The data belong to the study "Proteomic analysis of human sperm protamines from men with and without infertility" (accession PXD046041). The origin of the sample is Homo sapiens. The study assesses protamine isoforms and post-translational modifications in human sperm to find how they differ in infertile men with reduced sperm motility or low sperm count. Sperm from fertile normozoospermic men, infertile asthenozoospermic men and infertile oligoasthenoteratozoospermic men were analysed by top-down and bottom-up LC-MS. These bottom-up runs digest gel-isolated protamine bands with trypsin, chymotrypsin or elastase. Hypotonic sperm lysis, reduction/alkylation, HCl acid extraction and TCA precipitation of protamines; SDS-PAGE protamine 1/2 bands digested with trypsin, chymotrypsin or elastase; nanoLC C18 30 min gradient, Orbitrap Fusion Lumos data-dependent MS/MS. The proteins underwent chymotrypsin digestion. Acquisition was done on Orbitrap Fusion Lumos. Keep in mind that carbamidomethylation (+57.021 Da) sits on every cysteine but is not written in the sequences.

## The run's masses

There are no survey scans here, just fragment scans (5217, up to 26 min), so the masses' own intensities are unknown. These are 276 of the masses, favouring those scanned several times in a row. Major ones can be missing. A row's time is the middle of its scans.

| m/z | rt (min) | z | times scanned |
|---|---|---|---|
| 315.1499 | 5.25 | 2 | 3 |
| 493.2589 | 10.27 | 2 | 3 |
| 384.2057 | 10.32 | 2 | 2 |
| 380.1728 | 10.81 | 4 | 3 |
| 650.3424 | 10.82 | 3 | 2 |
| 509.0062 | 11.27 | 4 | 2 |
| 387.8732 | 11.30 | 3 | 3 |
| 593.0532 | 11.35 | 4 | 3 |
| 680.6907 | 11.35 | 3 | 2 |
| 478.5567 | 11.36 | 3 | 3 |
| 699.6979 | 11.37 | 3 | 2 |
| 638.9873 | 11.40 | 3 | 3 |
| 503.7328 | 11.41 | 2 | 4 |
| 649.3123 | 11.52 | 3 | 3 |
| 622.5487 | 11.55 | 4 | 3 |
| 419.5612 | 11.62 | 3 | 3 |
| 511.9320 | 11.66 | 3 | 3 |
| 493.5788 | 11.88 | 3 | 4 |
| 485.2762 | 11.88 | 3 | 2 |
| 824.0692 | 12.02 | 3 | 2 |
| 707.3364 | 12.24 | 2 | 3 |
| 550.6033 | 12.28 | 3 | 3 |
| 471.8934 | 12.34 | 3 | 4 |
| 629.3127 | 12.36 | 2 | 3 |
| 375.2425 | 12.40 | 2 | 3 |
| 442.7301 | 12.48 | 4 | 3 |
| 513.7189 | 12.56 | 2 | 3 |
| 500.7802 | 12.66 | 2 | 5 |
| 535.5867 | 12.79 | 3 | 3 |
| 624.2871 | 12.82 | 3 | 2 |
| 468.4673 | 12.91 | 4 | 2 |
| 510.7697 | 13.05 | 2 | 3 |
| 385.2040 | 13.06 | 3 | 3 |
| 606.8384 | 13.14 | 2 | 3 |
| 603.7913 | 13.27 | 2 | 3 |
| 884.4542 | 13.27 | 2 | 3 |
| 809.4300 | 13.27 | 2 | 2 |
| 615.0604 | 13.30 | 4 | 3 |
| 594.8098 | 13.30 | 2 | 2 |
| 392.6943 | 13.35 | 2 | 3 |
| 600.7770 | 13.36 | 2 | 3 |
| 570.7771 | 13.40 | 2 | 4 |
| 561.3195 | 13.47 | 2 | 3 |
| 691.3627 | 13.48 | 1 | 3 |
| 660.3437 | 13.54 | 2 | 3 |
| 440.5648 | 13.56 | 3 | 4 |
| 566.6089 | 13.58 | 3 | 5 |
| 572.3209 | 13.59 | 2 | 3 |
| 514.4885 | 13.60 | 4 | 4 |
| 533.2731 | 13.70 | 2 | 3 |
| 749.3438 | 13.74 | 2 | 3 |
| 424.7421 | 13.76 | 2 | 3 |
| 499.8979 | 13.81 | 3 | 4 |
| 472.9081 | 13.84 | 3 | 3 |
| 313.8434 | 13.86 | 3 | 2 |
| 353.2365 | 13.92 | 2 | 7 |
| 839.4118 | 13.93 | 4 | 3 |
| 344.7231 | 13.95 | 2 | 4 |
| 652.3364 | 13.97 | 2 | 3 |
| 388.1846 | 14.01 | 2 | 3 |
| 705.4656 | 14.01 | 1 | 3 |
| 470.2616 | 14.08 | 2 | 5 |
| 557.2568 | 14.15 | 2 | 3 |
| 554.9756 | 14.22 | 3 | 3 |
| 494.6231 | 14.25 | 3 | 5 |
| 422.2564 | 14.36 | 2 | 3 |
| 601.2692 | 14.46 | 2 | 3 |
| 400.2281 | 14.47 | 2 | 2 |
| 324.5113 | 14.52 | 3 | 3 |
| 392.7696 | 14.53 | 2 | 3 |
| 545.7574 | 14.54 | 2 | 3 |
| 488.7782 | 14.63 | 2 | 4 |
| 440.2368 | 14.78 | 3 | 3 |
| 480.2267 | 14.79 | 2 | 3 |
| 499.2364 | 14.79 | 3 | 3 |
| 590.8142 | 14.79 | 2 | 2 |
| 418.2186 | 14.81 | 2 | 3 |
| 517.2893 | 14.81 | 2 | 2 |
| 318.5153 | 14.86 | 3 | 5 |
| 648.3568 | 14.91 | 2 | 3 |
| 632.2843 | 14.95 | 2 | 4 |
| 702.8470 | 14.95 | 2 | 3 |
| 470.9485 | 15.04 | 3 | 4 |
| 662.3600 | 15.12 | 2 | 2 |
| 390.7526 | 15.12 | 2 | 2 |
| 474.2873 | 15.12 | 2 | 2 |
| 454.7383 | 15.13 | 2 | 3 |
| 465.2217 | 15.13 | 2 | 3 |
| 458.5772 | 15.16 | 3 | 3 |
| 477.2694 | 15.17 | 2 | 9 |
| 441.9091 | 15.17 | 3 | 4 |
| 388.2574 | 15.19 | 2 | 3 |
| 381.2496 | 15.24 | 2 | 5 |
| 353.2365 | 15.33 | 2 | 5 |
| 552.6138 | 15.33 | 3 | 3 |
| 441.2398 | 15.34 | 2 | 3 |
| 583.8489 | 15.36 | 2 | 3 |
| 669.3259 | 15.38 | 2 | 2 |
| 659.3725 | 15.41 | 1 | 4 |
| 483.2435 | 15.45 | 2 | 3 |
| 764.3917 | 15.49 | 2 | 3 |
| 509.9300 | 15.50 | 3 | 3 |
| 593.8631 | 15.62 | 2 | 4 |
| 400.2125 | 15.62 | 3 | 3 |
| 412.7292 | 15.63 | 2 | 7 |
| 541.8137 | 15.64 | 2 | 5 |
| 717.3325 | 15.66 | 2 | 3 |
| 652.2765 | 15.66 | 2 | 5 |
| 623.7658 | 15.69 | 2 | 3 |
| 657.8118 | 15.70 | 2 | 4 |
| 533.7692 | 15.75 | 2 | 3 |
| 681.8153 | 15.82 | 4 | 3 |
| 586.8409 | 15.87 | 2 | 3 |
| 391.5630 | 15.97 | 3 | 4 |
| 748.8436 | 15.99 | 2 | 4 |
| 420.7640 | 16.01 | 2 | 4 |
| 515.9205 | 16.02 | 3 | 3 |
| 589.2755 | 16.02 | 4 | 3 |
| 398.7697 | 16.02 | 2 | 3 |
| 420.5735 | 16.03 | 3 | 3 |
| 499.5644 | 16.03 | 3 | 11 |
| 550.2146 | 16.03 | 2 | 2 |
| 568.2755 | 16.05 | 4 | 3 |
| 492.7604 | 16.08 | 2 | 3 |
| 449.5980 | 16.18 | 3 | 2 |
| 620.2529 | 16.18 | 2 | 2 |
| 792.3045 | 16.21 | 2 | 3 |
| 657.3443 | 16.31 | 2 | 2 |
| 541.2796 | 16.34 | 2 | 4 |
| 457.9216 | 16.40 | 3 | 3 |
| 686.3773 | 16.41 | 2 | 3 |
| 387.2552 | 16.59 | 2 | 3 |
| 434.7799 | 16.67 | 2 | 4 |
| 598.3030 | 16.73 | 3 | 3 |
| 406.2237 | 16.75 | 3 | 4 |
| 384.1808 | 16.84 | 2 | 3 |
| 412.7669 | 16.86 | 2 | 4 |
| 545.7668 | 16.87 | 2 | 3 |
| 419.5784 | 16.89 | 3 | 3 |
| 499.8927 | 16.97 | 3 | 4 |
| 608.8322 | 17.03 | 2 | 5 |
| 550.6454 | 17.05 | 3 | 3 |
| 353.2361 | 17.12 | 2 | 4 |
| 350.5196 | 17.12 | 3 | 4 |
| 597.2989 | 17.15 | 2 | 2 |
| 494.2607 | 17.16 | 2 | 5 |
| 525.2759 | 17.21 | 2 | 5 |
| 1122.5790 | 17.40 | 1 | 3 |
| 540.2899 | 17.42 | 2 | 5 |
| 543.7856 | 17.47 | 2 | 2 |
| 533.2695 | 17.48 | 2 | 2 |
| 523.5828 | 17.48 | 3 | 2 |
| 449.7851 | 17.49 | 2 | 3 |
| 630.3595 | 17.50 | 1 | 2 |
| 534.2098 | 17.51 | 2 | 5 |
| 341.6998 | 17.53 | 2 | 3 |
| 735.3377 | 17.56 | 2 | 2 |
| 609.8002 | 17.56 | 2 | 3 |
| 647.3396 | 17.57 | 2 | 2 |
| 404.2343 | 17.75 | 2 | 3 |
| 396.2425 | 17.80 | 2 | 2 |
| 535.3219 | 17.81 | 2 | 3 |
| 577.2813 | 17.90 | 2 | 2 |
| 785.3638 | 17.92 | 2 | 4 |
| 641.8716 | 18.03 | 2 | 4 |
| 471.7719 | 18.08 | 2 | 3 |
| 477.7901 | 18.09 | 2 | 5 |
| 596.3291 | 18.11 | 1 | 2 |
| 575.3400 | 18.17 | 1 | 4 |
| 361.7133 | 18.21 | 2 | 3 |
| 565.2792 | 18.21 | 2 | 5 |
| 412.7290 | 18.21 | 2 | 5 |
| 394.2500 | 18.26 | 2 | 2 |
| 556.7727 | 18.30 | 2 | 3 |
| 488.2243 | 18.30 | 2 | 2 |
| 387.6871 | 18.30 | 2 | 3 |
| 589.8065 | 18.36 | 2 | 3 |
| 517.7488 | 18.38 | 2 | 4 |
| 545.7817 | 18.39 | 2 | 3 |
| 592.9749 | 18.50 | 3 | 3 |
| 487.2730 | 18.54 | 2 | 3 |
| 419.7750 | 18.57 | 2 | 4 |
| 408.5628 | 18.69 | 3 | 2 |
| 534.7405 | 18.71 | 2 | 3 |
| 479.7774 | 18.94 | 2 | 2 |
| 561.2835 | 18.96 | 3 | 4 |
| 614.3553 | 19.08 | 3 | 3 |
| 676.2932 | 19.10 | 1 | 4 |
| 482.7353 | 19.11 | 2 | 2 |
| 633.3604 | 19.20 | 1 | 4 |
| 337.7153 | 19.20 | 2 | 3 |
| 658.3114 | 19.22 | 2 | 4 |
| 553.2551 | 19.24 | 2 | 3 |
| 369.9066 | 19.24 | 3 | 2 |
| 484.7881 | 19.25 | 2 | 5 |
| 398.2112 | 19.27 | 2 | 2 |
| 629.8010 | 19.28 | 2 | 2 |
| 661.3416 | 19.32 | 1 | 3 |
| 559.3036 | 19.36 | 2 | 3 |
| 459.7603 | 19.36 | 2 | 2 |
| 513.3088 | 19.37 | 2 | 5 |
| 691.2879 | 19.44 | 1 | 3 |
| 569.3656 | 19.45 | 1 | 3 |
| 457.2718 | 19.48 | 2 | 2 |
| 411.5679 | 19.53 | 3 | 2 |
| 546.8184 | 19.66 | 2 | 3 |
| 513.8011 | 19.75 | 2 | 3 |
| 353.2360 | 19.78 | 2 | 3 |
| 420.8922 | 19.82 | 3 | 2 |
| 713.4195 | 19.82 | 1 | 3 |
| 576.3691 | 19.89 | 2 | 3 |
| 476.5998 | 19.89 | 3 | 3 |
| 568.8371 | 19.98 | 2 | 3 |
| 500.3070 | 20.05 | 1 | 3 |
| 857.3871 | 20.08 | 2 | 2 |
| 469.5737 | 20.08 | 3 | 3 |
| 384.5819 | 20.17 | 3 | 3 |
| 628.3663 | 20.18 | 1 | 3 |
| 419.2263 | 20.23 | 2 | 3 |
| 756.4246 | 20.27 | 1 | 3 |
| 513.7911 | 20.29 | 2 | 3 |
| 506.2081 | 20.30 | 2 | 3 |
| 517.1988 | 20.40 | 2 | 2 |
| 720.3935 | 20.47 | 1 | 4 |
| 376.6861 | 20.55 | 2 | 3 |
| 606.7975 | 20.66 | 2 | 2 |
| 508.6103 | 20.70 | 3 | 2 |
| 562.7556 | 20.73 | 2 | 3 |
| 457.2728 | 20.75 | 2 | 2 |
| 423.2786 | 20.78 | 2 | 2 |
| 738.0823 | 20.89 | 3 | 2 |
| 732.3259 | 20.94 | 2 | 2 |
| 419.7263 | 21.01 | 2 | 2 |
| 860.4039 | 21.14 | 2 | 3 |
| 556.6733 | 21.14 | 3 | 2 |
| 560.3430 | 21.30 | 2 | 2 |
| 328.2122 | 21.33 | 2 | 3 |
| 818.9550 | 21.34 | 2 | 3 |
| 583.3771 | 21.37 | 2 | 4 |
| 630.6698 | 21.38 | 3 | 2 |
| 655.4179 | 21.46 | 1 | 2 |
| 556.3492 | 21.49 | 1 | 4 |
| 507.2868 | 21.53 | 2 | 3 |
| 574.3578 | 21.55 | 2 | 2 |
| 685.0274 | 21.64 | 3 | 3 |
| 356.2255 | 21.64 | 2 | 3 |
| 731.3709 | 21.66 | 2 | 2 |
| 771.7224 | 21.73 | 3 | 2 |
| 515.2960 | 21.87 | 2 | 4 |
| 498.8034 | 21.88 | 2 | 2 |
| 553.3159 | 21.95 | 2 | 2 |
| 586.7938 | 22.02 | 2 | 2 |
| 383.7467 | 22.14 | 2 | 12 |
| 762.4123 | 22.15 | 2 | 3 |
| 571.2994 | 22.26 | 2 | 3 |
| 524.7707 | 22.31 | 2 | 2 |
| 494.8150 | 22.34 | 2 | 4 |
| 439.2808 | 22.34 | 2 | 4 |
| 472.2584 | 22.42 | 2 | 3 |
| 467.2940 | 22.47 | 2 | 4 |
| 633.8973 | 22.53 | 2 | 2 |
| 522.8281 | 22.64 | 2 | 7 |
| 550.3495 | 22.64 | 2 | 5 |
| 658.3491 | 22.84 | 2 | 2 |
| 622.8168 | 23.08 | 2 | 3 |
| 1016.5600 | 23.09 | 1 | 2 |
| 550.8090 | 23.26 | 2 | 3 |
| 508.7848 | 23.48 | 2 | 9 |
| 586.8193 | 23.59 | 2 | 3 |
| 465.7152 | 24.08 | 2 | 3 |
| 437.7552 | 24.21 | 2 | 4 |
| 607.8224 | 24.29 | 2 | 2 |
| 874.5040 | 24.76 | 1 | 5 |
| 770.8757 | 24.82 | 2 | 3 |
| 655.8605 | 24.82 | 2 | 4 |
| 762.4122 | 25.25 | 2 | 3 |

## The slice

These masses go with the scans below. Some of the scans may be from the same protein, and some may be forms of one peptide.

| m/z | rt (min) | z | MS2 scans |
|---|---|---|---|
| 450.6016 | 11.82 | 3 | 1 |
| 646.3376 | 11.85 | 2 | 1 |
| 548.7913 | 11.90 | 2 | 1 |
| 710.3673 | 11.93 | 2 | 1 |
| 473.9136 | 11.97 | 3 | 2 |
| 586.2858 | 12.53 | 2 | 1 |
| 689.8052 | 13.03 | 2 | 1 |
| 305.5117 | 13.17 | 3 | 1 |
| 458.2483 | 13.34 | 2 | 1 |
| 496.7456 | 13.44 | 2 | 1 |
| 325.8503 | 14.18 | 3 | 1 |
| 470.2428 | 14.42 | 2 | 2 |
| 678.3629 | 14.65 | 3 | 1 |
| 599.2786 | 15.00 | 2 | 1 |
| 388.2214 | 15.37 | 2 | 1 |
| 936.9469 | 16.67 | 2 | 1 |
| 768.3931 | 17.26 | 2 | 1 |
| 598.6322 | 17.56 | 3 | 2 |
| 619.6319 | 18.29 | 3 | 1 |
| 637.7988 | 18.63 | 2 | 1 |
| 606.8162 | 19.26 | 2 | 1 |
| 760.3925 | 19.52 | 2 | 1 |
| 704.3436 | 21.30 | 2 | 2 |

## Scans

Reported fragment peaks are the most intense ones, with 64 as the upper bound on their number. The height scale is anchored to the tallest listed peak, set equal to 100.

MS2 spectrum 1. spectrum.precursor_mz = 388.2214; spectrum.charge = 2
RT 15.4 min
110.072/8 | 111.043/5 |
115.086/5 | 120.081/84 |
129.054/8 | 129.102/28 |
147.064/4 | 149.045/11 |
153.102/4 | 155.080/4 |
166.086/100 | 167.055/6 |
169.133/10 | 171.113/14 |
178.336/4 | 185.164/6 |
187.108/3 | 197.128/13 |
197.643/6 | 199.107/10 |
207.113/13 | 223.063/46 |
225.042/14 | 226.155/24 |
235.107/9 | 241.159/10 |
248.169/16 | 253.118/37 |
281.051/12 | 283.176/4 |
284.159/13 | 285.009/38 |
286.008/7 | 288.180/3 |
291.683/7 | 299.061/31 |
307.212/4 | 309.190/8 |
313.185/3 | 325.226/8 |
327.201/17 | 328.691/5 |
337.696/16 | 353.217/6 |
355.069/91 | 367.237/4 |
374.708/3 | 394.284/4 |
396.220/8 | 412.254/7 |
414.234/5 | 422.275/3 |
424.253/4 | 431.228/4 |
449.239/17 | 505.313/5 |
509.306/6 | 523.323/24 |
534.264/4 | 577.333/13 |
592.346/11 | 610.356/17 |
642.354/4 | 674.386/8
Identified fragments: 166.086 y1, 253.118 y2, 449.239 y4, 577.333 y5, 674.386 y6, 337.696 y6^2, 199.107 b2, 327.201 b3, 424.253 b4, 523.323 b5, 610.356 b6, 235.107 y2-18, 431.228 y4-18, 328.691 y6-18^2, 309.190 b3-18, 505.313 b5-18, 592.346 b6-18, 171.113 a2, 169.133 internal PV-28, 187.108 internal VS, 197.128 internal PV, 226.155 internal PK, 284.159 internal PVS, 412.254 internal KPVS, 422.275 internal PKPV, 509.306 internal PKPVS, 120.081 Imm-F
What it could be:
1. TPKPVSF [0.99]

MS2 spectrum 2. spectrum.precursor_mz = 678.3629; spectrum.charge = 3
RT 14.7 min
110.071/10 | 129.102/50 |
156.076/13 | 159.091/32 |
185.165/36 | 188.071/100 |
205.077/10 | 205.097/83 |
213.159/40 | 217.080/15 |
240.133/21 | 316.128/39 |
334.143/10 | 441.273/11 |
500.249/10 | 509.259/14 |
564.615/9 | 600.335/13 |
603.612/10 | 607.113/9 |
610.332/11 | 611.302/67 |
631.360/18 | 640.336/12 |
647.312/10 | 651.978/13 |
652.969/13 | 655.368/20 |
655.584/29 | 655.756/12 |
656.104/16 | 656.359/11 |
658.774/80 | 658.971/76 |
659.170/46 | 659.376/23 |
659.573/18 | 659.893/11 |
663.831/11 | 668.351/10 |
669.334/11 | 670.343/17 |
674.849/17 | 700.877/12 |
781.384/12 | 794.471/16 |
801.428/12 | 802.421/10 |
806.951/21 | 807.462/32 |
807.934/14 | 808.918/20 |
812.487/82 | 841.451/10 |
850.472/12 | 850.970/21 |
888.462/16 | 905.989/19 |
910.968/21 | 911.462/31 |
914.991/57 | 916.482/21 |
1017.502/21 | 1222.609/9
Identified fragments: 205.097 y1, 334.143 y2, 611.302 y10^2, 910.968 y15^2, 213.159 b2, 441.273 b4, 812.487 b7, 806.951 b14^2, 850.472 b15^2, 914.991 b16^2, 316.128 y2-18, 794.471 b7-18, 905.989 b16-18^2, 185.165 a2, 159.091 Imm-W, 850.970 b15^2+i, 911.462 y15^2+i
What it could be:
1. IVVEKKDPKKTCSVSEW [0.90]

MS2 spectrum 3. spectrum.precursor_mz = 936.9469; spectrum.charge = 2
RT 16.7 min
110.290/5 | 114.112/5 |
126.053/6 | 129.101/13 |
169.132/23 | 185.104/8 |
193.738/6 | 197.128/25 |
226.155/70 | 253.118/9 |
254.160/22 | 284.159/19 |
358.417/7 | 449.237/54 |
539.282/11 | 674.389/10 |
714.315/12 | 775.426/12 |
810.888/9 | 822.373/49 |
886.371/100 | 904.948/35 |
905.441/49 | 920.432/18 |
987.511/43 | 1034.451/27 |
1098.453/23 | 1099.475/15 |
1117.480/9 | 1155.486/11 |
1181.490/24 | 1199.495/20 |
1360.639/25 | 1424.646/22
Against scan 1, the neutral mass is about 1097.45 Da heavier. Shared peaks include that scan's y2, y4 and y6. Shifted by that mass: scan 1's b3 to 1424.646 (b13 here).
Identified fragments: 253.118 y2, 449.237 y4, 674.389 y6, 775.426 y7, 987.511 y9, 254.160 b2, 714.315 b6, 886.371 b8, 1098.453 b10, 1199.495 b11, 1424.646 b13, 810.888 b15^2, 822.373 b8-64, 1034.451 b10-64, 1181.490 b11-18, 1360.639 b13-64, 904.948 precursor-64^2, 169.132 internal PV-28, 197.128 internal PV, 226.155 internal PK, 284.159 internal PVS, 539.282 internal PDTPK, 905.441 precursor-64^2+i
What it could be:
1. PRPTM(ox)DGDPDTPKPVSF [0.85]
2. PRP(ox)TMDGDPDTPKPVSF [0.05]
The fragments leave the site open.

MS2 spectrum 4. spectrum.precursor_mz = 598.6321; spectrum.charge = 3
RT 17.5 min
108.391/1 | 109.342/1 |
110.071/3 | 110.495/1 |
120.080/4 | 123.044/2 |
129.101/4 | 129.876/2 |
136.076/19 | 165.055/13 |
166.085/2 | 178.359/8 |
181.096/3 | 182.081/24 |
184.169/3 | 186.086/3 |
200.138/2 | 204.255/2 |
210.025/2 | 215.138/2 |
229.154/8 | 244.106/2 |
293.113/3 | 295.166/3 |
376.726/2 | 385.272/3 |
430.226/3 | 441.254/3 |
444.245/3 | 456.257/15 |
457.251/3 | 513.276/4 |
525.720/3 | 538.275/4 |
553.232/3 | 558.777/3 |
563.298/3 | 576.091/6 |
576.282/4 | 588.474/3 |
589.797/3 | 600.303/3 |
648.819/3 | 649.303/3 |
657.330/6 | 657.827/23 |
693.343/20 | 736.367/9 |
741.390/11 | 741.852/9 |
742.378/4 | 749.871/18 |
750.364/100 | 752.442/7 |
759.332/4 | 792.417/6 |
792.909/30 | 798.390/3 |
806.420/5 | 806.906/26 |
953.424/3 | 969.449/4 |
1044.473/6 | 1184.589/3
Identified fragments: 182.081 y1, 295.166 y2, 456.257 b4, 513.276 b5, 741.390 b7, 657.827 b12^2, 693.343 b13^2, 750.364 b14^2, 806.906 b15^2, 648.819 b12-18^2, 741.852 b14-17^2, 798.390 b15-17^2, 186.086 internal AN, 136.076 Imm-Y
What it could be:
1. RAIDGIN(deam)QRSSDANLY [0.95]

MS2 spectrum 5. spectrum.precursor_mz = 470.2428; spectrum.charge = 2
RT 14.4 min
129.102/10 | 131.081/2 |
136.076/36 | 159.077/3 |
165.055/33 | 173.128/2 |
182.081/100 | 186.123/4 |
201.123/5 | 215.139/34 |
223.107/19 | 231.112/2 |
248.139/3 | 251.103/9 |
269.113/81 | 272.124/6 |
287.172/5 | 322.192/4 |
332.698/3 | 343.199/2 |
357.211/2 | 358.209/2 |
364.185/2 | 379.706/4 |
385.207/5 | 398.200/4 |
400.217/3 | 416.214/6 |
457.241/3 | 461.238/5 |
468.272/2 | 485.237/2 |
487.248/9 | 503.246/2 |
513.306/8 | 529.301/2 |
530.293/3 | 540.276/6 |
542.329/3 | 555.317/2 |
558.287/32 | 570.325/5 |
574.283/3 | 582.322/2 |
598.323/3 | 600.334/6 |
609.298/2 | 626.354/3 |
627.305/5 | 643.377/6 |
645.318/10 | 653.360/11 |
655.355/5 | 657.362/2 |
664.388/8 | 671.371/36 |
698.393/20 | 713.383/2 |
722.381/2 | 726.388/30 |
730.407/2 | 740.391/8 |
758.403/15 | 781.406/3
Identified fragments: 182.081 y1, 269.113 y2, 781.406 y7, 159.077 b2, 287.172 b3, 416.214 b4, 487.248 b5, 558.287 b6, 671.371 b7, 758.403 b8, 379.706 b8^2, 251.103 y2-18, 364.185 y3-18, 398.200 b4-18, 540.276 b6-18, 653.360 b7-18, 740.391 b8-18, 131.081 a2, 530.293 a6, 643.377 a7, 730.407 a8, 461.238 precursor-18^2, 173.128 internal LS-28, 186.123 internal GK, 201.123 internal LS, 272.124 internal EAA, 343.199 internal AALS, 385.207 internal EAAL, 400.217 internal KEAA, 136.076 Imm-Y
What it could be:
1. TGKEAALSY [0.99]

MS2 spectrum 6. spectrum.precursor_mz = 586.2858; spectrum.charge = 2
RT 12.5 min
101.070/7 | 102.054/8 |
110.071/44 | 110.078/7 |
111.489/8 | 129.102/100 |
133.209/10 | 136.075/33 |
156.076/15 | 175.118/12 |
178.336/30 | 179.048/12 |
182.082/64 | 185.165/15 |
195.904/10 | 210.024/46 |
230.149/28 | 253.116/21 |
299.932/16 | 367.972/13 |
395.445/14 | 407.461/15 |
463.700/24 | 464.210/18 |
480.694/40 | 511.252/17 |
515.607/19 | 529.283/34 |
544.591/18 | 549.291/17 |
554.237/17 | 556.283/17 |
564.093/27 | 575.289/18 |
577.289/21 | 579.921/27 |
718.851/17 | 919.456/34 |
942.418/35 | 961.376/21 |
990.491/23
Identified fragments: 182.082 y1, 253.116 y2, 554.237 y5, 942.418 y8, 230.149 b2, 919.456 b8, 990.491 b9, 577.289 precursor-18^2, 102.054 Imm-E, 136.075 Imm-Y
What it could be:
1. TKMKETAEAY [0.75]

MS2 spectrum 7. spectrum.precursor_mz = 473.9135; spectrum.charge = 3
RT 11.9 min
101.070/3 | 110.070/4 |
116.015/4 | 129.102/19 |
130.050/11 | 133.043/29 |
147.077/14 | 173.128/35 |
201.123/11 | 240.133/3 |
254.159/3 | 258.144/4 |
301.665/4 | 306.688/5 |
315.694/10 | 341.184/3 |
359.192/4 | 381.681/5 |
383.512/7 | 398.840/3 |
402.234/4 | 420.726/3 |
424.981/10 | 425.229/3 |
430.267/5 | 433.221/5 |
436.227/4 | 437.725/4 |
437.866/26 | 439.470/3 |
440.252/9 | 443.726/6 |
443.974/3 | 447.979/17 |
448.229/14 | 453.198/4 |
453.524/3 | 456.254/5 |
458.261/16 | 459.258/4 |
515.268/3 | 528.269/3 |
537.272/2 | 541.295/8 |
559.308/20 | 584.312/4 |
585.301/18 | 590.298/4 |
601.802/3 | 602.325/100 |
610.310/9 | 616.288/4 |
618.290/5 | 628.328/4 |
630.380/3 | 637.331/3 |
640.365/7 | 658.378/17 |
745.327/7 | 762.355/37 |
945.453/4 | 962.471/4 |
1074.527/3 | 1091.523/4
Identified fragments: 147.077 y1, 602.325 y5, 301.665 y5^2, 762.355 y6, 381.681 y6^2, 962.471 y8, 1091.523 y9, 610.310 y10^2, 201.123 b2, 458.261 b4, 559.308 b5, 658.378 b6, 637.331 b11^2, 130.050 y1-17, 584.312 y5-18, 585.301 y5-17, 745.327 y6-17, 945.453 y8-17, 440.252 b4-18, 541.295 b5-18, 640.365 b6-18, 628.328 b11-18^2, 173.128 a2, 430.267 a4, 630.380 a6, 240.133 internal KE-18, 254.159 internal PR, 258.144 internal KE, 341.184 internal KET-18, 359.192 internal KET, 456.254 internal PRTT, 101.070 Imm-Q, 133.043 Imm-C(cam)
What it could be:
1. TVKETVCPRTTQ [0.99]

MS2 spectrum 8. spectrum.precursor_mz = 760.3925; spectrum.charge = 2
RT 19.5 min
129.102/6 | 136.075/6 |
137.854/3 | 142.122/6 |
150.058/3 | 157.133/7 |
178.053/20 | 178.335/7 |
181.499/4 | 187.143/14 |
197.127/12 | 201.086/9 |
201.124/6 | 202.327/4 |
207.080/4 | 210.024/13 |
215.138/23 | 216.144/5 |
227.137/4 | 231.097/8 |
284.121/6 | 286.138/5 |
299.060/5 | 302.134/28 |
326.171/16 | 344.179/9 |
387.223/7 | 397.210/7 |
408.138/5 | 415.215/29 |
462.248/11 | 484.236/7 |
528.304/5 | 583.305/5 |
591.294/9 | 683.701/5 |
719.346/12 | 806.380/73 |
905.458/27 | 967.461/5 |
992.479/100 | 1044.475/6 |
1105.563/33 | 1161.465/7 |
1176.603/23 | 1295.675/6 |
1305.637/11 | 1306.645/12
Identified fragments: 150.058 y1, 207.080 y2, 462.248 y4, 591.294 y5, 719.346 y6, 806.380 y7, 905.458 y8, 992.479 y9, 1105.563 y10, 1176.603 y11, 1305.637 y12, 215.138 b2, 344.179 b3, 415.215 b4, 528.304 b5, 197.127 b2-18, 326.171 b3-18, 397.210 b4-18, 1295.675 b12-18, 187.143 a2, 387.223 a4, 201.086 internal EA, 201.124 internal LS, 231.097 internal TE, 284.121 internal TEA-18, 302.134 internal TEA, 1306.645 y12+i
What it could be:
1. ITEALSVSQERVGM [0.99]

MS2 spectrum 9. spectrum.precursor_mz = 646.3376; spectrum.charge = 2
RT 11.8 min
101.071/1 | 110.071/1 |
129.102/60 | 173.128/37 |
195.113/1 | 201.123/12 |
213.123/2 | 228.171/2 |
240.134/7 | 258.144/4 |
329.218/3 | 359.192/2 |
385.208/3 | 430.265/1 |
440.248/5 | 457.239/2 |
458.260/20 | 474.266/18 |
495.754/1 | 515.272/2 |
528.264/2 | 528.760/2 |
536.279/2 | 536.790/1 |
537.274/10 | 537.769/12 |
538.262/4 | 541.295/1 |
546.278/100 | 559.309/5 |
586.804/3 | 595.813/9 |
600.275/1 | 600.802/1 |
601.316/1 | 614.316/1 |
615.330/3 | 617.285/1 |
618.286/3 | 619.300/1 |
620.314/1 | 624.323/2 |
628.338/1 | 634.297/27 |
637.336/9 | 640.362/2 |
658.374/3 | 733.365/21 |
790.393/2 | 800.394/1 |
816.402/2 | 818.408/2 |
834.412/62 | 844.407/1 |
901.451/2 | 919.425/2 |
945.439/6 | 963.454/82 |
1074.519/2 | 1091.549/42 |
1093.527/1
Against scan 7, the neutral mass is about 128.06 Da lighter. The peaks in common include scan 7's b2, b4, b5 and b6. Moved by the same mass, divided by the ion's charge: that scan's y5 to 474.266 (y4 here), y6 to 634.297 (y5 here), y8 to 834.412 (y7 here), y9 to 963.454 (y8 here), y10^2 to 546.278 (y9^2 here).
Identified fragments: 474.266 y4, 634.297 y5, 733.365 y6, 834.412 y7, 963.454 y8, 1091.549 y9, 546.278 y9^2, 595.813 y10^2, 201.123 b2, 329.218 b3, 458.260 b4, 559.309 b5, 658.374 b6, 818.408 b7, 536.279 b9^2, 586.804 b10^2, 457.239 y4-17, 816.402 y7-18, 945.439 y8-18, 1074.519 y9-17, 537.274 y9-18^2, 537.769 y9-17^2, 440.248 b4-18, 541.295 b5-18, 640.362 b6-18, 800.394 b7-18, 173.128 a2, 430.265 a4, 637.336 precursor-18^2, 228.171 internal VK, 240.134 internal KE-18, 258.144 internal KE, 359.192 internal KET
What it could be:
1. TVKETVCPRTT [0.99]

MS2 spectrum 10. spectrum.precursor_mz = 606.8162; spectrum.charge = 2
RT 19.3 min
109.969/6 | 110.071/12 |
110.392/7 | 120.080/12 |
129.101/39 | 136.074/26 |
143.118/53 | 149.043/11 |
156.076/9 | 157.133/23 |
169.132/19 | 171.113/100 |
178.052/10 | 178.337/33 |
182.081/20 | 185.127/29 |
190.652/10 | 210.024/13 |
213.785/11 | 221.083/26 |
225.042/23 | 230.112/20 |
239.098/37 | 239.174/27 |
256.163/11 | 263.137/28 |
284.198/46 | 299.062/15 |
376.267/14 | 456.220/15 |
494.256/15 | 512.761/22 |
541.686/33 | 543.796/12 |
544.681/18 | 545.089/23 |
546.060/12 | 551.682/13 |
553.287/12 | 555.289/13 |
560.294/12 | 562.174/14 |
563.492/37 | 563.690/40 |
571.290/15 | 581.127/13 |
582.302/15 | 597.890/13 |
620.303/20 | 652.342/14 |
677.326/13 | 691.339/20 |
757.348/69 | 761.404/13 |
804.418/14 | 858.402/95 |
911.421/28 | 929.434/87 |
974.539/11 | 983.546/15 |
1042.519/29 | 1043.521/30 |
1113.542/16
Identified fragments: 182.081 y1, 571.290 y5, 757.348 y7, 858.402 y8, 929.434 y9, 1042.519 y10, 1113.542 y11, 171.113 b2, 284.198 b3, 974.539 b10, 911.421 y9-18, 456.220 y9-18^2, 512.761 y10-18^2, 143.118 a2, 157.133 internal AL-28, 185.127 internal AL, 230.112 internal ATG, 256.163 internal ALA, 120.080 Imm-F, 136.074 Imm-Y, 1043.521 y10+i
What it could be:
1. VALATGEKGFGY [0.99]

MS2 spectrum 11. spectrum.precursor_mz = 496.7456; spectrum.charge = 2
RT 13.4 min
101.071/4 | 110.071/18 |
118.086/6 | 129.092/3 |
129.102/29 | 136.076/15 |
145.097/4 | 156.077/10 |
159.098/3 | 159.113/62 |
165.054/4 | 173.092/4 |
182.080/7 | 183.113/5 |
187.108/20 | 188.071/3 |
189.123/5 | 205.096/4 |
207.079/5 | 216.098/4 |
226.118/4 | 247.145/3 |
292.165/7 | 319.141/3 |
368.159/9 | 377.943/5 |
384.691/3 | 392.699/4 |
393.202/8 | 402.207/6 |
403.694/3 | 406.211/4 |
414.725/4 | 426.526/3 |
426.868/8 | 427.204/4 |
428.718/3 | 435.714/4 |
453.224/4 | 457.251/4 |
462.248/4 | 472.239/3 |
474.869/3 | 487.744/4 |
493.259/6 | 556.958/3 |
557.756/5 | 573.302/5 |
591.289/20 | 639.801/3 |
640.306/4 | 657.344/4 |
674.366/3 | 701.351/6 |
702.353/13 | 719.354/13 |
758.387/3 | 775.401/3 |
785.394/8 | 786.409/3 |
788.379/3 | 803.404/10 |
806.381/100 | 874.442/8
Compared with scan 8, this peptide measures about 527.29 Da lighter. Shared peaks include that scan's y2, y4, y5, y6 and y7.
Identified fragments: 207.079 y2, 462.248 y4, 591.289 y5, 719.354 y6, 806.381 y7, 403.694 y7^2, 453.224 y8^2, 187.108 b2, 786.409 b7, 159.113 a2, 487.744 precursor-18^2, 216.098 internal SQ, 101.071 Imm-Q
What it could be:
1. SVSQERVGM [0.99]

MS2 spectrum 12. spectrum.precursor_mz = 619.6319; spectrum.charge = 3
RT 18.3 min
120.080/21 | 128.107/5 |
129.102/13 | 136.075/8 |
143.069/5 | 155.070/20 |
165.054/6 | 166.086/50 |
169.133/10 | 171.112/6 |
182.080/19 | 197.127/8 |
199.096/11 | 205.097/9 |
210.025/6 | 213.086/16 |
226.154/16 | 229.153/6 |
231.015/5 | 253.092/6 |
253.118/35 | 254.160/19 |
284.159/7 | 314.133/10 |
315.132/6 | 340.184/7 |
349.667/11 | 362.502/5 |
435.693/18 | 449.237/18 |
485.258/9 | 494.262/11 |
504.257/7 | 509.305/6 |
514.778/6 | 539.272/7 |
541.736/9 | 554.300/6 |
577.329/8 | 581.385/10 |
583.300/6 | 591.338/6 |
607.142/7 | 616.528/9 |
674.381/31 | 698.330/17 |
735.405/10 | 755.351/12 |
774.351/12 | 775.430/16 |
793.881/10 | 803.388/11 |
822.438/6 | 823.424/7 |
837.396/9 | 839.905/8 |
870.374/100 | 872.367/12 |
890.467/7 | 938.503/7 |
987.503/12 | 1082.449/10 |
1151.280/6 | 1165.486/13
Relative to scan 3, the neutral mass is about 16.01 Da lighter. The peaks in common include that scan's b2, y2, y4, y6, y7 and y9. Shifted by that mass: scan 3's b8 to 870.374, b10 to 1082.449.
Identified fragments: 166.086 y1, 253.118 y2, 449.237 y4, 577.329 y5, 674.381 y6, 775.430 y7, 890.467 y8, 987.503 y9, 494.262 y9^2, 254.160 b2, 583.300 b5, 698.330 b6, 349.667 b6^2, 755.351 b7, 870.374 b8, 435.693 b8^2, 1082.449 b10, 541.736 b10^2, 485.258 y9-18^2, 1165.486 b11-18, 793.881 b15-18^2, 837.396 b16-18^2, 169.133 internal PV-28, 197.127 internal PV, 213.086 internal DP, 226.154 internal PK, 284.159 internal PVS, 314.133 internal PDT, 509.305 internal PKPVS, 120.080 Imm-F
What it could be:
1. PRPTMDGDPDTPKPVSF [0.99]

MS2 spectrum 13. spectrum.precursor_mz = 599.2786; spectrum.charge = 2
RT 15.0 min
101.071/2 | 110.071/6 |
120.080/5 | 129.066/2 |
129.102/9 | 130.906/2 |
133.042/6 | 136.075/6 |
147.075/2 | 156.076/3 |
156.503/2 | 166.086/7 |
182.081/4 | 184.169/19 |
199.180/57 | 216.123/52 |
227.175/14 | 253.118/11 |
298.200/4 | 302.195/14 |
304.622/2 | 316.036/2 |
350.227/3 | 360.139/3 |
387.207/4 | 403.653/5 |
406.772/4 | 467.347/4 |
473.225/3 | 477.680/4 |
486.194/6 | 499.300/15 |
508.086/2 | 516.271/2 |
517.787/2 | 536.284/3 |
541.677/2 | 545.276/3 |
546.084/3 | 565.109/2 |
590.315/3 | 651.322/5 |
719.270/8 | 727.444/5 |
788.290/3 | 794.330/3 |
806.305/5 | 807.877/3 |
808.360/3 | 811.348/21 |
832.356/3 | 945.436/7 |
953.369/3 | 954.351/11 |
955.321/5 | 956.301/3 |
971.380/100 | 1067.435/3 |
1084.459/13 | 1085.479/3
Identified fragments: 166.086 y1, 253.118 y2, 651.322 y5, 811.348 y6, 971.380 y7, 486.194 y7^2, 1084.459 y8, 227.175 b2, 387.207 b3, 945.436 b7, 473.225 b7^2, 794.330 y6-17, 953.369 y7-18, 954.351 y7-17, 477.680 y7-17^2, 1067.435 y8-17, 199.180 a2, 101.071 Imm-Q, 120.080 Imm-F, 133.042 Imm-C(cam)
What it could be:
1. IICCRNQSF [0.99]

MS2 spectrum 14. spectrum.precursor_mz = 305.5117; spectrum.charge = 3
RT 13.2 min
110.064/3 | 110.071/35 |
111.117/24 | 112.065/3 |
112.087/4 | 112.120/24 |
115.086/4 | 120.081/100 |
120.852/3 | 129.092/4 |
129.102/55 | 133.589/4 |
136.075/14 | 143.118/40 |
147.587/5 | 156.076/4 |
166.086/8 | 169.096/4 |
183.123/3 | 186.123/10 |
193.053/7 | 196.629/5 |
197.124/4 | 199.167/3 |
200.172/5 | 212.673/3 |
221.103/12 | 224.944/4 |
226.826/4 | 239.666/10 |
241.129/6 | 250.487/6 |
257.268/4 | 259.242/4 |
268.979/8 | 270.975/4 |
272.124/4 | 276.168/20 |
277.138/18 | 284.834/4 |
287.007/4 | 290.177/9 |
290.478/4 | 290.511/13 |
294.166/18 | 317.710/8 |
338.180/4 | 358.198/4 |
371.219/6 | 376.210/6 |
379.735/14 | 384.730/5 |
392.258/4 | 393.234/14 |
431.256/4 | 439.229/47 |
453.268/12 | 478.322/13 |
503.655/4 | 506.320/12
Identified fragments: 166.086 y1, 294.166 b2, 147.587 b2^2, 393.234 b3, 506.320 b4, 317.710 b5^2, 277.138 b2-17, 376.210 b3-17, 478.322 a4, 110.071 Imm-H, 112.087 Imm-R-17, 120.081 Imm-F
What it could be:
1. HRVIKDF [0.95]

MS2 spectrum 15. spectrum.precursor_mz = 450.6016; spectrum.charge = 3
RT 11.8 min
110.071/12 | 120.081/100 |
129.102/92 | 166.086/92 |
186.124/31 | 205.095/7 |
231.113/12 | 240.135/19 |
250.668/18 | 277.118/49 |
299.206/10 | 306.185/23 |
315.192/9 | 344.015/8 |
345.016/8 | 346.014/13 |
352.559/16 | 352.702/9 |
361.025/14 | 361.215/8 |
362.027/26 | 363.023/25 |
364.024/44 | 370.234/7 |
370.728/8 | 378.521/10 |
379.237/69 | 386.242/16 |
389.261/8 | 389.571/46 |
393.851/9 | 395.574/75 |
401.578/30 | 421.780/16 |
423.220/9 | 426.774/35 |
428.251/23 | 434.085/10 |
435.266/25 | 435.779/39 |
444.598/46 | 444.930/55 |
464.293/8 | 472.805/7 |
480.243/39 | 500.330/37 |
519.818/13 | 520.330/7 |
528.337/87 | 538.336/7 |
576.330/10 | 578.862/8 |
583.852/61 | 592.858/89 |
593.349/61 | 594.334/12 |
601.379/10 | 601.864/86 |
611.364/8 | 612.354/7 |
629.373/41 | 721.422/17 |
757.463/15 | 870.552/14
Identified fragments: 166.086 y1, 423.220 y3, 480.243 y4, 721.422 y6, 361.215 y6^2, 500.330 b4, 250.668 b4^2, 629.373 b5, 315.192 b5^2, 757.463 b6, 379.237 b6^2, 870.552 b7, 435.779 b7^2, 464.293 b8^2, 528.337 b9^2, 592.858 b10^2, 277.118 y2-18, 352.702 y6-17^2, 611.364 b5-18, 306.185 b5-18^2, 370.234 b6-18^2, 426.774 b7-18^2, 583.852 b10-18^2, 601.379 a5, 444.598 precursor-18^3, 444.930 precursor-17^3, 186.124 internal GK, 299.206 internal KIG, 386.242 internal KEK, 428.251 internal EKIG, 120.081 Imm-F
What it could be:
1. RKSKEKIGKEF [0.98]

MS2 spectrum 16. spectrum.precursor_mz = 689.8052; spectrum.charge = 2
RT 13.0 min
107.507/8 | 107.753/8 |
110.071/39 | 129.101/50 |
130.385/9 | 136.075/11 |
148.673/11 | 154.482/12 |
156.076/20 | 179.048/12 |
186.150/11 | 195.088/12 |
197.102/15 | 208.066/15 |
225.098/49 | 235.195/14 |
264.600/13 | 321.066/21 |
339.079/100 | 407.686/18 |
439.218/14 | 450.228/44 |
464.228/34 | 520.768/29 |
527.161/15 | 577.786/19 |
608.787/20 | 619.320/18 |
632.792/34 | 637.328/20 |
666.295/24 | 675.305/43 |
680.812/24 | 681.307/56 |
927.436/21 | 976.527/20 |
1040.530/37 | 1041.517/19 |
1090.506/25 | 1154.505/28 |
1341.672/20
Identified fragments: 179.048 y1, 339.079 y2, 1154.505 y9, 225.098 b2, 407.686 b7^2, 927.436 b8, 464.228 b8^2, 1040.530 b9, 520.768 b9^2, 321.066 y2-18, 1090.506 y9-64, 976.527 b9-64, 197.102 a2, 195.088 internal HG, 110.071 Imm-H
What it could be:
1. SHGTRM(ox)QIICC [0.99]

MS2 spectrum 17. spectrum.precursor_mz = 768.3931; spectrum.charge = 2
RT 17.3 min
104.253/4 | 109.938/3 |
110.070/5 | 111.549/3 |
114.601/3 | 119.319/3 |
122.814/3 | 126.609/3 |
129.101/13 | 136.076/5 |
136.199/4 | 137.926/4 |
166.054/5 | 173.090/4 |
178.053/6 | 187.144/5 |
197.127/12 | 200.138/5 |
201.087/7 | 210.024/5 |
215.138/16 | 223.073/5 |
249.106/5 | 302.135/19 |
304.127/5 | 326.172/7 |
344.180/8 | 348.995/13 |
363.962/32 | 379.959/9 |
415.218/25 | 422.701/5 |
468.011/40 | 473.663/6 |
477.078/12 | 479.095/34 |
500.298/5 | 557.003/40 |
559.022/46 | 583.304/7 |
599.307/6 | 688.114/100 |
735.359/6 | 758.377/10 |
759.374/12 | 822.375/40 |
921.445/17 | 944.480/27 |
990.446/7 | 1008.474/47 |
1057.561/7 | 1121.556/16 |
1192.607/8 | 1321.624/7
Against scan 8, this peptide measures about 16.00 Da heavier. The peaks in common include that scan's b2, b3 and b4. Shifted by that mass: that scan's y1 to 166.054, y7 to 822.375, y8 to 921.445, y9 to 1008.474, y10 to 1121.556.
Identified fragments: 166.054 y1, 223.073 y2, 822.375 y7, 921.445 y8, 1008.474 y9, 1121.556 y10, 1192.607 y11, 1321.624 y12, 215.138 b2, 344.180 b3, 415.218 b4, 758.377 y7-64, 944.480 y9-64, 1057.561 y10-64, 197.127 b2-18, 326.172 b3-18, 599.307 b11-17^2, 187.144 a2, 759.374 precursor-18^2, 302.135 internal TEA
What it could be:
1. ITEALSVSQERVGM(ox) [0.99]

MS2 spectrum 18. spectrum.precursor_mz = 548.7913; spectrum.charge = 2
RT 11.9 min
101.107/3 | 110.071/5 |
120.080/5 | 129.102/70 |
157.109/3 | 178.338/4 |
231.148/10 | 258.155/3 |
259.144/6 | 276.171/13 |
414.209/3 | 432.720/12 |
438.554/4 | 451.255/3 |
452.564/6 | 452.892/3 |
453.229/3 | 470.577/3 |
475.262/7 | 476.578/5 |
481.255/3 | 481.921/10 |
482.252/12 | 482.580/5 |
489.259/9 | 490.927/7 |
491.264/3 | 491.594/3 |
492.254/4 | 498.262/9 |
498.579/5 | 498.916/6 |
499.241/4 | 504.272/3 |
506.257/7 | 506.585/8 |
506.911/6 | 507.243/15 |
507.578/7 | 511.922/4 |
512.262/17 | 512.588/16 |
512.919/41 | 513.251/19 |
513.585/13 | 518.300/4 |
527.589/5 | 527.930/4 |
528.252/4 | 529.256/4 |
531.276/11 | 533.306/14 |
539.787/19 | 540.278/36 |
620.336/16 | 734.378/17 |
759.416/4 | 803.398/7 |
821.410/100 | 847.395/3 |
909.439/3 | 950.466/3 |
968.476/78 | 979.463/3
Identified fragments: 533.306 y5, 620.336 y6, 734.378 y7, 821.410 y8, 968.476 y9, 276.171 b2, 432.720 b8^2, 489.259 b9^2, 803.398 y8-18, 950.466 y9-18, 258.155 b2-18, 259.144 b2-17, 847.395 b8-17, 101.107 a1, 539.787 precursor-18^2, 540.278 precursor-17^2, 120.080 Imm-F
What it could be:
1. KFSNSGSRIT [0.99]

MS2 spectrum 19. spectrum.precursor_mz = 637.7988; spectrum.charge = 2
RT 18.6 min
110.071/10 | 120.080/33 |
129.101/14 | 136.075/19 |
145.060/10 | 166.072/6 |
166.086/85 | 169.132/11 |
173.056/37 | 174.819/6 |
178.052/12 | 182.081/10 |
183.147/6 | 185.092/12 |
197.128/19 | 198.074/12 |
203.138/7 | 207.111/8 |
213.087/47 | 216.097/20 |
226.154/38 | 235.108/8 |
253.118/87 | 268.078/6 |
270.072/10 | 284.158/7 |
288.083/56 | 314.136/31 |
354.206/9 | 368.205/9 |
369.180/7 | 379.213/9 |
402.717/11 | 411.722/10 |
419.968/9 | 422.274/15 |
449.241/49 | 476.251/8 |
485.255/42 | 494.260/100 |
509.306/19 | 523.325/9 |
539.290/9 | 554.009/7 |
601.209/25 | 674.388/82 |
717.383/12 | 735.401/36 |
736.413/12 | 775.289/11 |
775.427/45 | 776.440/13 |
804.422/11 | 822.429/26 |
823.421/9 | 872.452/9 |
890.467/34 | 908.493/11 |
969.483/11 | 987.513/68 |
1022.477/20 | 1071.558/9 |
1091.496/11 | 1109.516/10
Against scan 1, the neutral mass is about 499.15 Da heavier. Recurring here: scan 1's y1, y2, y4 and y6. Moved by the same mass: that scan's b5 to 1022.477 (b10 here), b6 to 1109.516 (b11 here).
Identified fragments: 166.086 y1, 253.118 y2, 449.241 y4, 674.388 y6, 890.467 y8, 987.513 y9, 494.260 y9^2, 173.056 b2, 288.083 b3, 601.209 b6, 1022.477 b10, 1109.516 b11, 235.108 y2-18, 379.213 y7-18^2, 872.452 y8-18, 485.255 y9-18^2, 270.072 b3-18, 1091.496 b11-18, 145.060 a2, 169.132 internal PV-28, 185.092 internal DP-28, 197.128 internal PV, 213.087 internal DP, 226.154 internal PK, 284.158 internal PVS, 314.136 internal PDT, 422.274 internal PKPV, 509.306 internal PKPVS, 120.080 Imm-F
What it could be:
1. DGDPDTPKPVSF [0.99]

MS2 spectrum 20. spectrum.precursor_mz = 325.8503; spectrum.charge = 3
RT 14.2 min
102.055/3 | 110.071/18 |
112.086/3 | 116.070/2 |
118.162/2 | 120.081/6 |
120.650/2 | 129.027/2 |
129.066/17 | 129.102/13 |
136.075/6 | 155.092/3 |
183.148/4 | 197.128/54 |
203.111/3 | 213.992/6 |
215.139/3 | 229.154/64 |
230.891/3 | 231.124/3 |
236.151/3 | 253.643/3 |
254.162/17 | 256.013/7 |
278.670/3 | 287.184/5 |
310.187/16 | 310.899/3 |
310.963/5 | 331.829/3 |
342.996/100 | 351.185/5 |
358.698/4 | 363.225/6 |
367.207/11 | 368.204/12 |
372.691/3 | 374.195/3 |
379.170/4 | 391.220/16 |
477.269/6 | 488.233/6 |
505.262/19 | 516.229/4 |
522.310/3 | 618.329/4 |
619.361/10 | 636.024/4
Identified fragments: 229.154 y2, 522.310 y4, 619.361 y5, 310.187 y5^2, 367.207 y6^2, 374.195 b6^2, 358.698 y6-17^2, 102.055 a1, 215.139 a2, 368.204 internal NPR, 391.220 internal PRH, 505.262 internal NPRH, 110.071 Imm-H, 112.086 Imm-R-17
What it could be:
1. EINPRHPL [0.99]

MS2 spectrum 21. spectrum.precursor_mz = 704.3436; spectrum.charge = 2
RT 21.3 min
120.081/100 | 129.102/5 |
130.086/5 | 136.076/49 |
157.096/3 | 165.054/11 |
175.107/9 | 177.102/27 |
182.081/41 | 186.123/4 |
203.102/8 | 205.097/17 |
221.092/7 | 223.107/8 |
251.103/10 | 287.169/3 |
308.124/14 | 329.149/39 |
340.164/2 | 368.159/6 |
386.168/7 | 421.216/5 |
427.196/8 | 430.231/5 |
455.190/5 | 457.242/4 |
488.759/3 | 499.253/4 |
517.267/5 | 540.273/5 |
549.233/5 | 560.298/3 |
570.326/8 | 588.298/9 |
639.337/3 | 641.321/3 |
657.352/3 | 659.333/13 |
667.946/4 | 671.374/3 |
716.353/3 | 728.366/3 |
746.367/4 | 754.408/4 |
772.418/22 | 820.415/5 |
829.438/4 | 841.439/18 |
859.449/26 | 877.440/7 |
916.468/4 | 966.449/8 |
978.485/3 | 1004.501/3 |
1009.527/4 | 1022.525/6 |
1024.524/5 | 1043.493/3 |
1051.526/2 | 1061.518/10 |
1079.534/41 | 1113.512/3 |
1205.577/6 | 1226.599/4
Identified fragments: 182.081 y1, 329.149 y2, 386.168 y3, 549.233 y4, 1205.577 y11, 203.102 b2, 517.267 b5, 588.298 b6, 659.333 b7, 772.418 b8, 859.449 b9, 430.231 b9^2, 1022.525 b10, 1079.534 b11, 540.273 b11^2, 1226.599 b12, 368.159 y3-18, 499.253 b5-18, 641.321 b7-18, 754.408 b8-18, 841.439 b9-18, 1004.501 b10-18, 1061.518 b11-18, 175.107 a2, 560.298 a6, 177.102 internal GF-28, 186.123 internal GK, 205.097 internal GF, 221.092 internal YG, 223.107 internal SY-28, 251.103 internal SY, 287.169 internal TGK, 308.124 internal SYG, 455.190 internal SYGF, 120.081 Imm-F, 136.076 Imm-Y
What it could be:
1. TTGKEAALSYGFY [0.99]

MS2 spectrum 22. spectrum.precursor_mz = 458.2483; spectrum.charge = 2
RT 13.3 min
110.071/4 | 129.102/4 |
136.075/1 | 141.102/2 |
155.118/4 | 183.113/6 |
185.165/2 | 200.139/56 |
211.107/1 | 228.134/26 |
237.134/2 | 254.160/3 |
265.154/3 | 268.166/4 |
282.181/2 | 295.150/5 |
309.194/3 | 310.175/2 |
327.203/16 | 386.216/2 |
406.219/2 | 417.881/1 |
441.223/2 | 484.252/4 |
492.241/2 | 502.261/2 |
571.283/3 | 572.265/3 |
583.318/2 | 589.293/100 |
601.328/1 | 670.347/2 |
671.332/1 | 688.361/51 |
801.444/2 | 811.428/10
Identified fragments: 492.241 y4, 589.293 y5, 295.150 y5^2, 688.361 y6, 801.444 y7, 228.134 b2, 327.203 b3, 571.283 y5-18, 572.265 y5-17, 670.347 y6-18, 671.332 y6-17, 211.107 b2-17, 309.194 b3-18, 310.175 b3-17, 200.139 a2, 254.160 internal PR, 484.252 internal PRTE
What it could be:
1. NLVPRTES [0.99]

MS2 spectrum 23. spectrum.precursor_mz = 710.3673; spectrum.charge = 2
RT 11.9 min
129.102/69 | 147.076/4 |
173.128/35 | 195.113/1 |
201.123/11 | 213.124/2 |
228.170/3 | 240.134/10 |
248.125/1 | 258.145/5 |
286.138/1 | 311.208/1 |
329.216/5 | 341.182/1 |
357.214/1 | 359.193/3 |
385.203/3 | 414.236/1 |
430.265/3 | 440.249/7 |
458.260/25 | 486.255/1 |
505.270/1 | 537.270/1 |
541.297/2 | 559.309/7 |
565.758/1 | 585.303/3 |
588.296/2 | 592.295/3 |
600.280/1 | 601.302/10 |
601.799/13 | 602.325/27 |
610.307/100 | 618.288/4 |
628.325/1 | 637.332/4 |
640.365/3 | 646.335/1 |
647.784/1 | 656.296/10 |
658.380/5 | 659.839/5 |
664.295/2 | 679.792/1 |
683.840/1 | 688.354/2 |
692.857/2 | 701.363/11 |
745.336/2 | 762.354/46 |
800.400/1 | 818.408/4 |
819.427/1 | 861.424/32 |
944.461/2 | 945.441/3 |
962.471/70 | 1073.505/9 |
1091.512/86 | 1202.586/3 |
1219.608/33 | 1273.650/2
Same neutral mass as scan 7, in a different charge state and at about the same time. Shared peaks include scan 7's b6, b11^2, y1, y5, y6, y8, y9 and y10^2.
Identified fragments: 147.076 y1, 248.125 y2, 505.270 y4, 602.325 y5, 762.354 y6, 861.424 y7, 962.471 y8, 1091.512 y9, 1219.608 y10, 610.307 y10^2, 659.839 y11^2, 201.123 b2, 329.216 b3, 458.260 b4, 559.309 b5, 658.380 b6, 818.408 b7, 1273.650 b11, 637.332 b11^2, 585.303 y5-17, 944.461 y8-18, 945.441 y8-17, 1073.505 y9-18, 1202.586 y10-17, 601.302 y10-18^2, 601.799 y10-17^2, 311.208 b3-18, 440.249 b4-18, 541.297 b5-18, 640.365 b6-18, 800.400 b7-18, 628.325 b11-18^2, 173.128 a2, 430.265 a4, 701.363 precursor-18^2, 228.170 internal VK, 240.134 internal KE-18, 258.145 internal KE, 341.182 internal KET-18, 357.214 internal VKE, 359.193 internal KET
What it could be:
1. TVKETVCPRTTQ [0.99]

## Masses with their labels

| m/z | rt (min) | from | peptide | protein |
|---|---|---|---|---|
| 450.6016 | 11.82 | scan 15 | RKSKEKIGKEF | CAMP |
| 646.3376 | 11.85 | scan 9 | TVKETVCPRTT | CAMP |
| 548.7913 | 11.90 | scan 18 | KFSNSGSRIT | PLA2G2A |
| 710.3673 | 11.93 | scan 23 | TVKETVCPRTTQ | CAMP |
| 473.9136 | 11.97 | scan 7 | TVKETVCPRTTQ | CAMP |
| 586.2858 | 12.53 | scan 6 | TKMKETAEAY (uncertain) | HSPA5, if the peptide is right |
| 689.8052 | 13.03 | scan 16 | SHGTRM(ox)QIICC | ACRV1 |
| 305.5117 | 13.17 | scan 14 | HRVIKDF | PPIB (or a close relative) |
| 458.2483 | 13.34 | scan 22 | NLVPRTES | CAMP |
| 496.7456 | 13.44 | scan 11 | SVSQERVGM | H1-6 |
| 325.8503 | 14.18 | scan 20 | EINPRHPL | HSP90B1 (or a close relative) |
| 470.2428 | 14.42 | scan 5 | TGKEAALSY | PLA2G2A |
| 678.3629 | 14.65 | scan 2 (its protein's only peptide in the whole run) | IVVEKKDPKKTCSVSEW | MSMB (rests on one peptide) |
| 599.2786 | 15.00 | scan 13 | IICCRNQSF | ACRV1 |
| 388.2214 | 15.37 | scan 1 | TPKPVSF | CAMP |
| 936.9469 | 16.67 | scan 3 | PRPTM(ox)DGDPDTPKPVSF (site uncertain) | CAMP |
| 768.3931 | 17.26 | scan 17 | ITEALSVSQERVGM(ox) | H1-6 |
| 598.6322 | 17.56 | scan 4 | RAIDGIN(deam)QRSSDANLY | CAMP |
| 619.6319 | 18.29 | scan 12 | PRPTMDGDPDTPKPVSF | CAMP |
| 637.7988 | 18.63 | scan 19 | DGDPDTPKPVSF | CAMP |
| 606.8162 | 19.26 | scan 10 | VALATGEKGFGY | PPIB |
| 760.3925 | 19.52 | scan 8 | ITEALSVSQERVGM | H1-6 |
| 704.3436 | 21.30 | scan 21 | TTGKEAALSYGFY | PLA2G2A |

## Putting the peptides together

- Scans 1, 3, 4, 7, 9, 12, 15, 19, 22 and 23: 8 peptides of Cathelicidin antimicrobial peptide (CAMP, P49913). These scans cover residues 41-56, 63-91, 140-150 and 163-170 of its 170 residues.
- Scans 5, 18 and 21: 3 peptides of Phospholipase A2, membrane associated (PLA2G2A, P14555). These scans cover residues 32-44 and 87-96 of its 144 residues.
- Scans 8, 11 and 17: 2 peptides of Histone H1t (H1-6, P22492). These scans cover residues 48-61 of its 207 residues.
- Scans 10 and 14: 2 peptides of Peptidyl-prolyl cis-trans isomerase B (PPIB, P23284). These scans cover residues 77-88 and 94-100 of its 216 residues. 1 of the peptides could also come from a close relative.
- Scans 13 and 16: 2 peptides of Acrosomal protein SP-10 (ACRV1, P26436). These scans cover residues 246-261 of its 265 residues.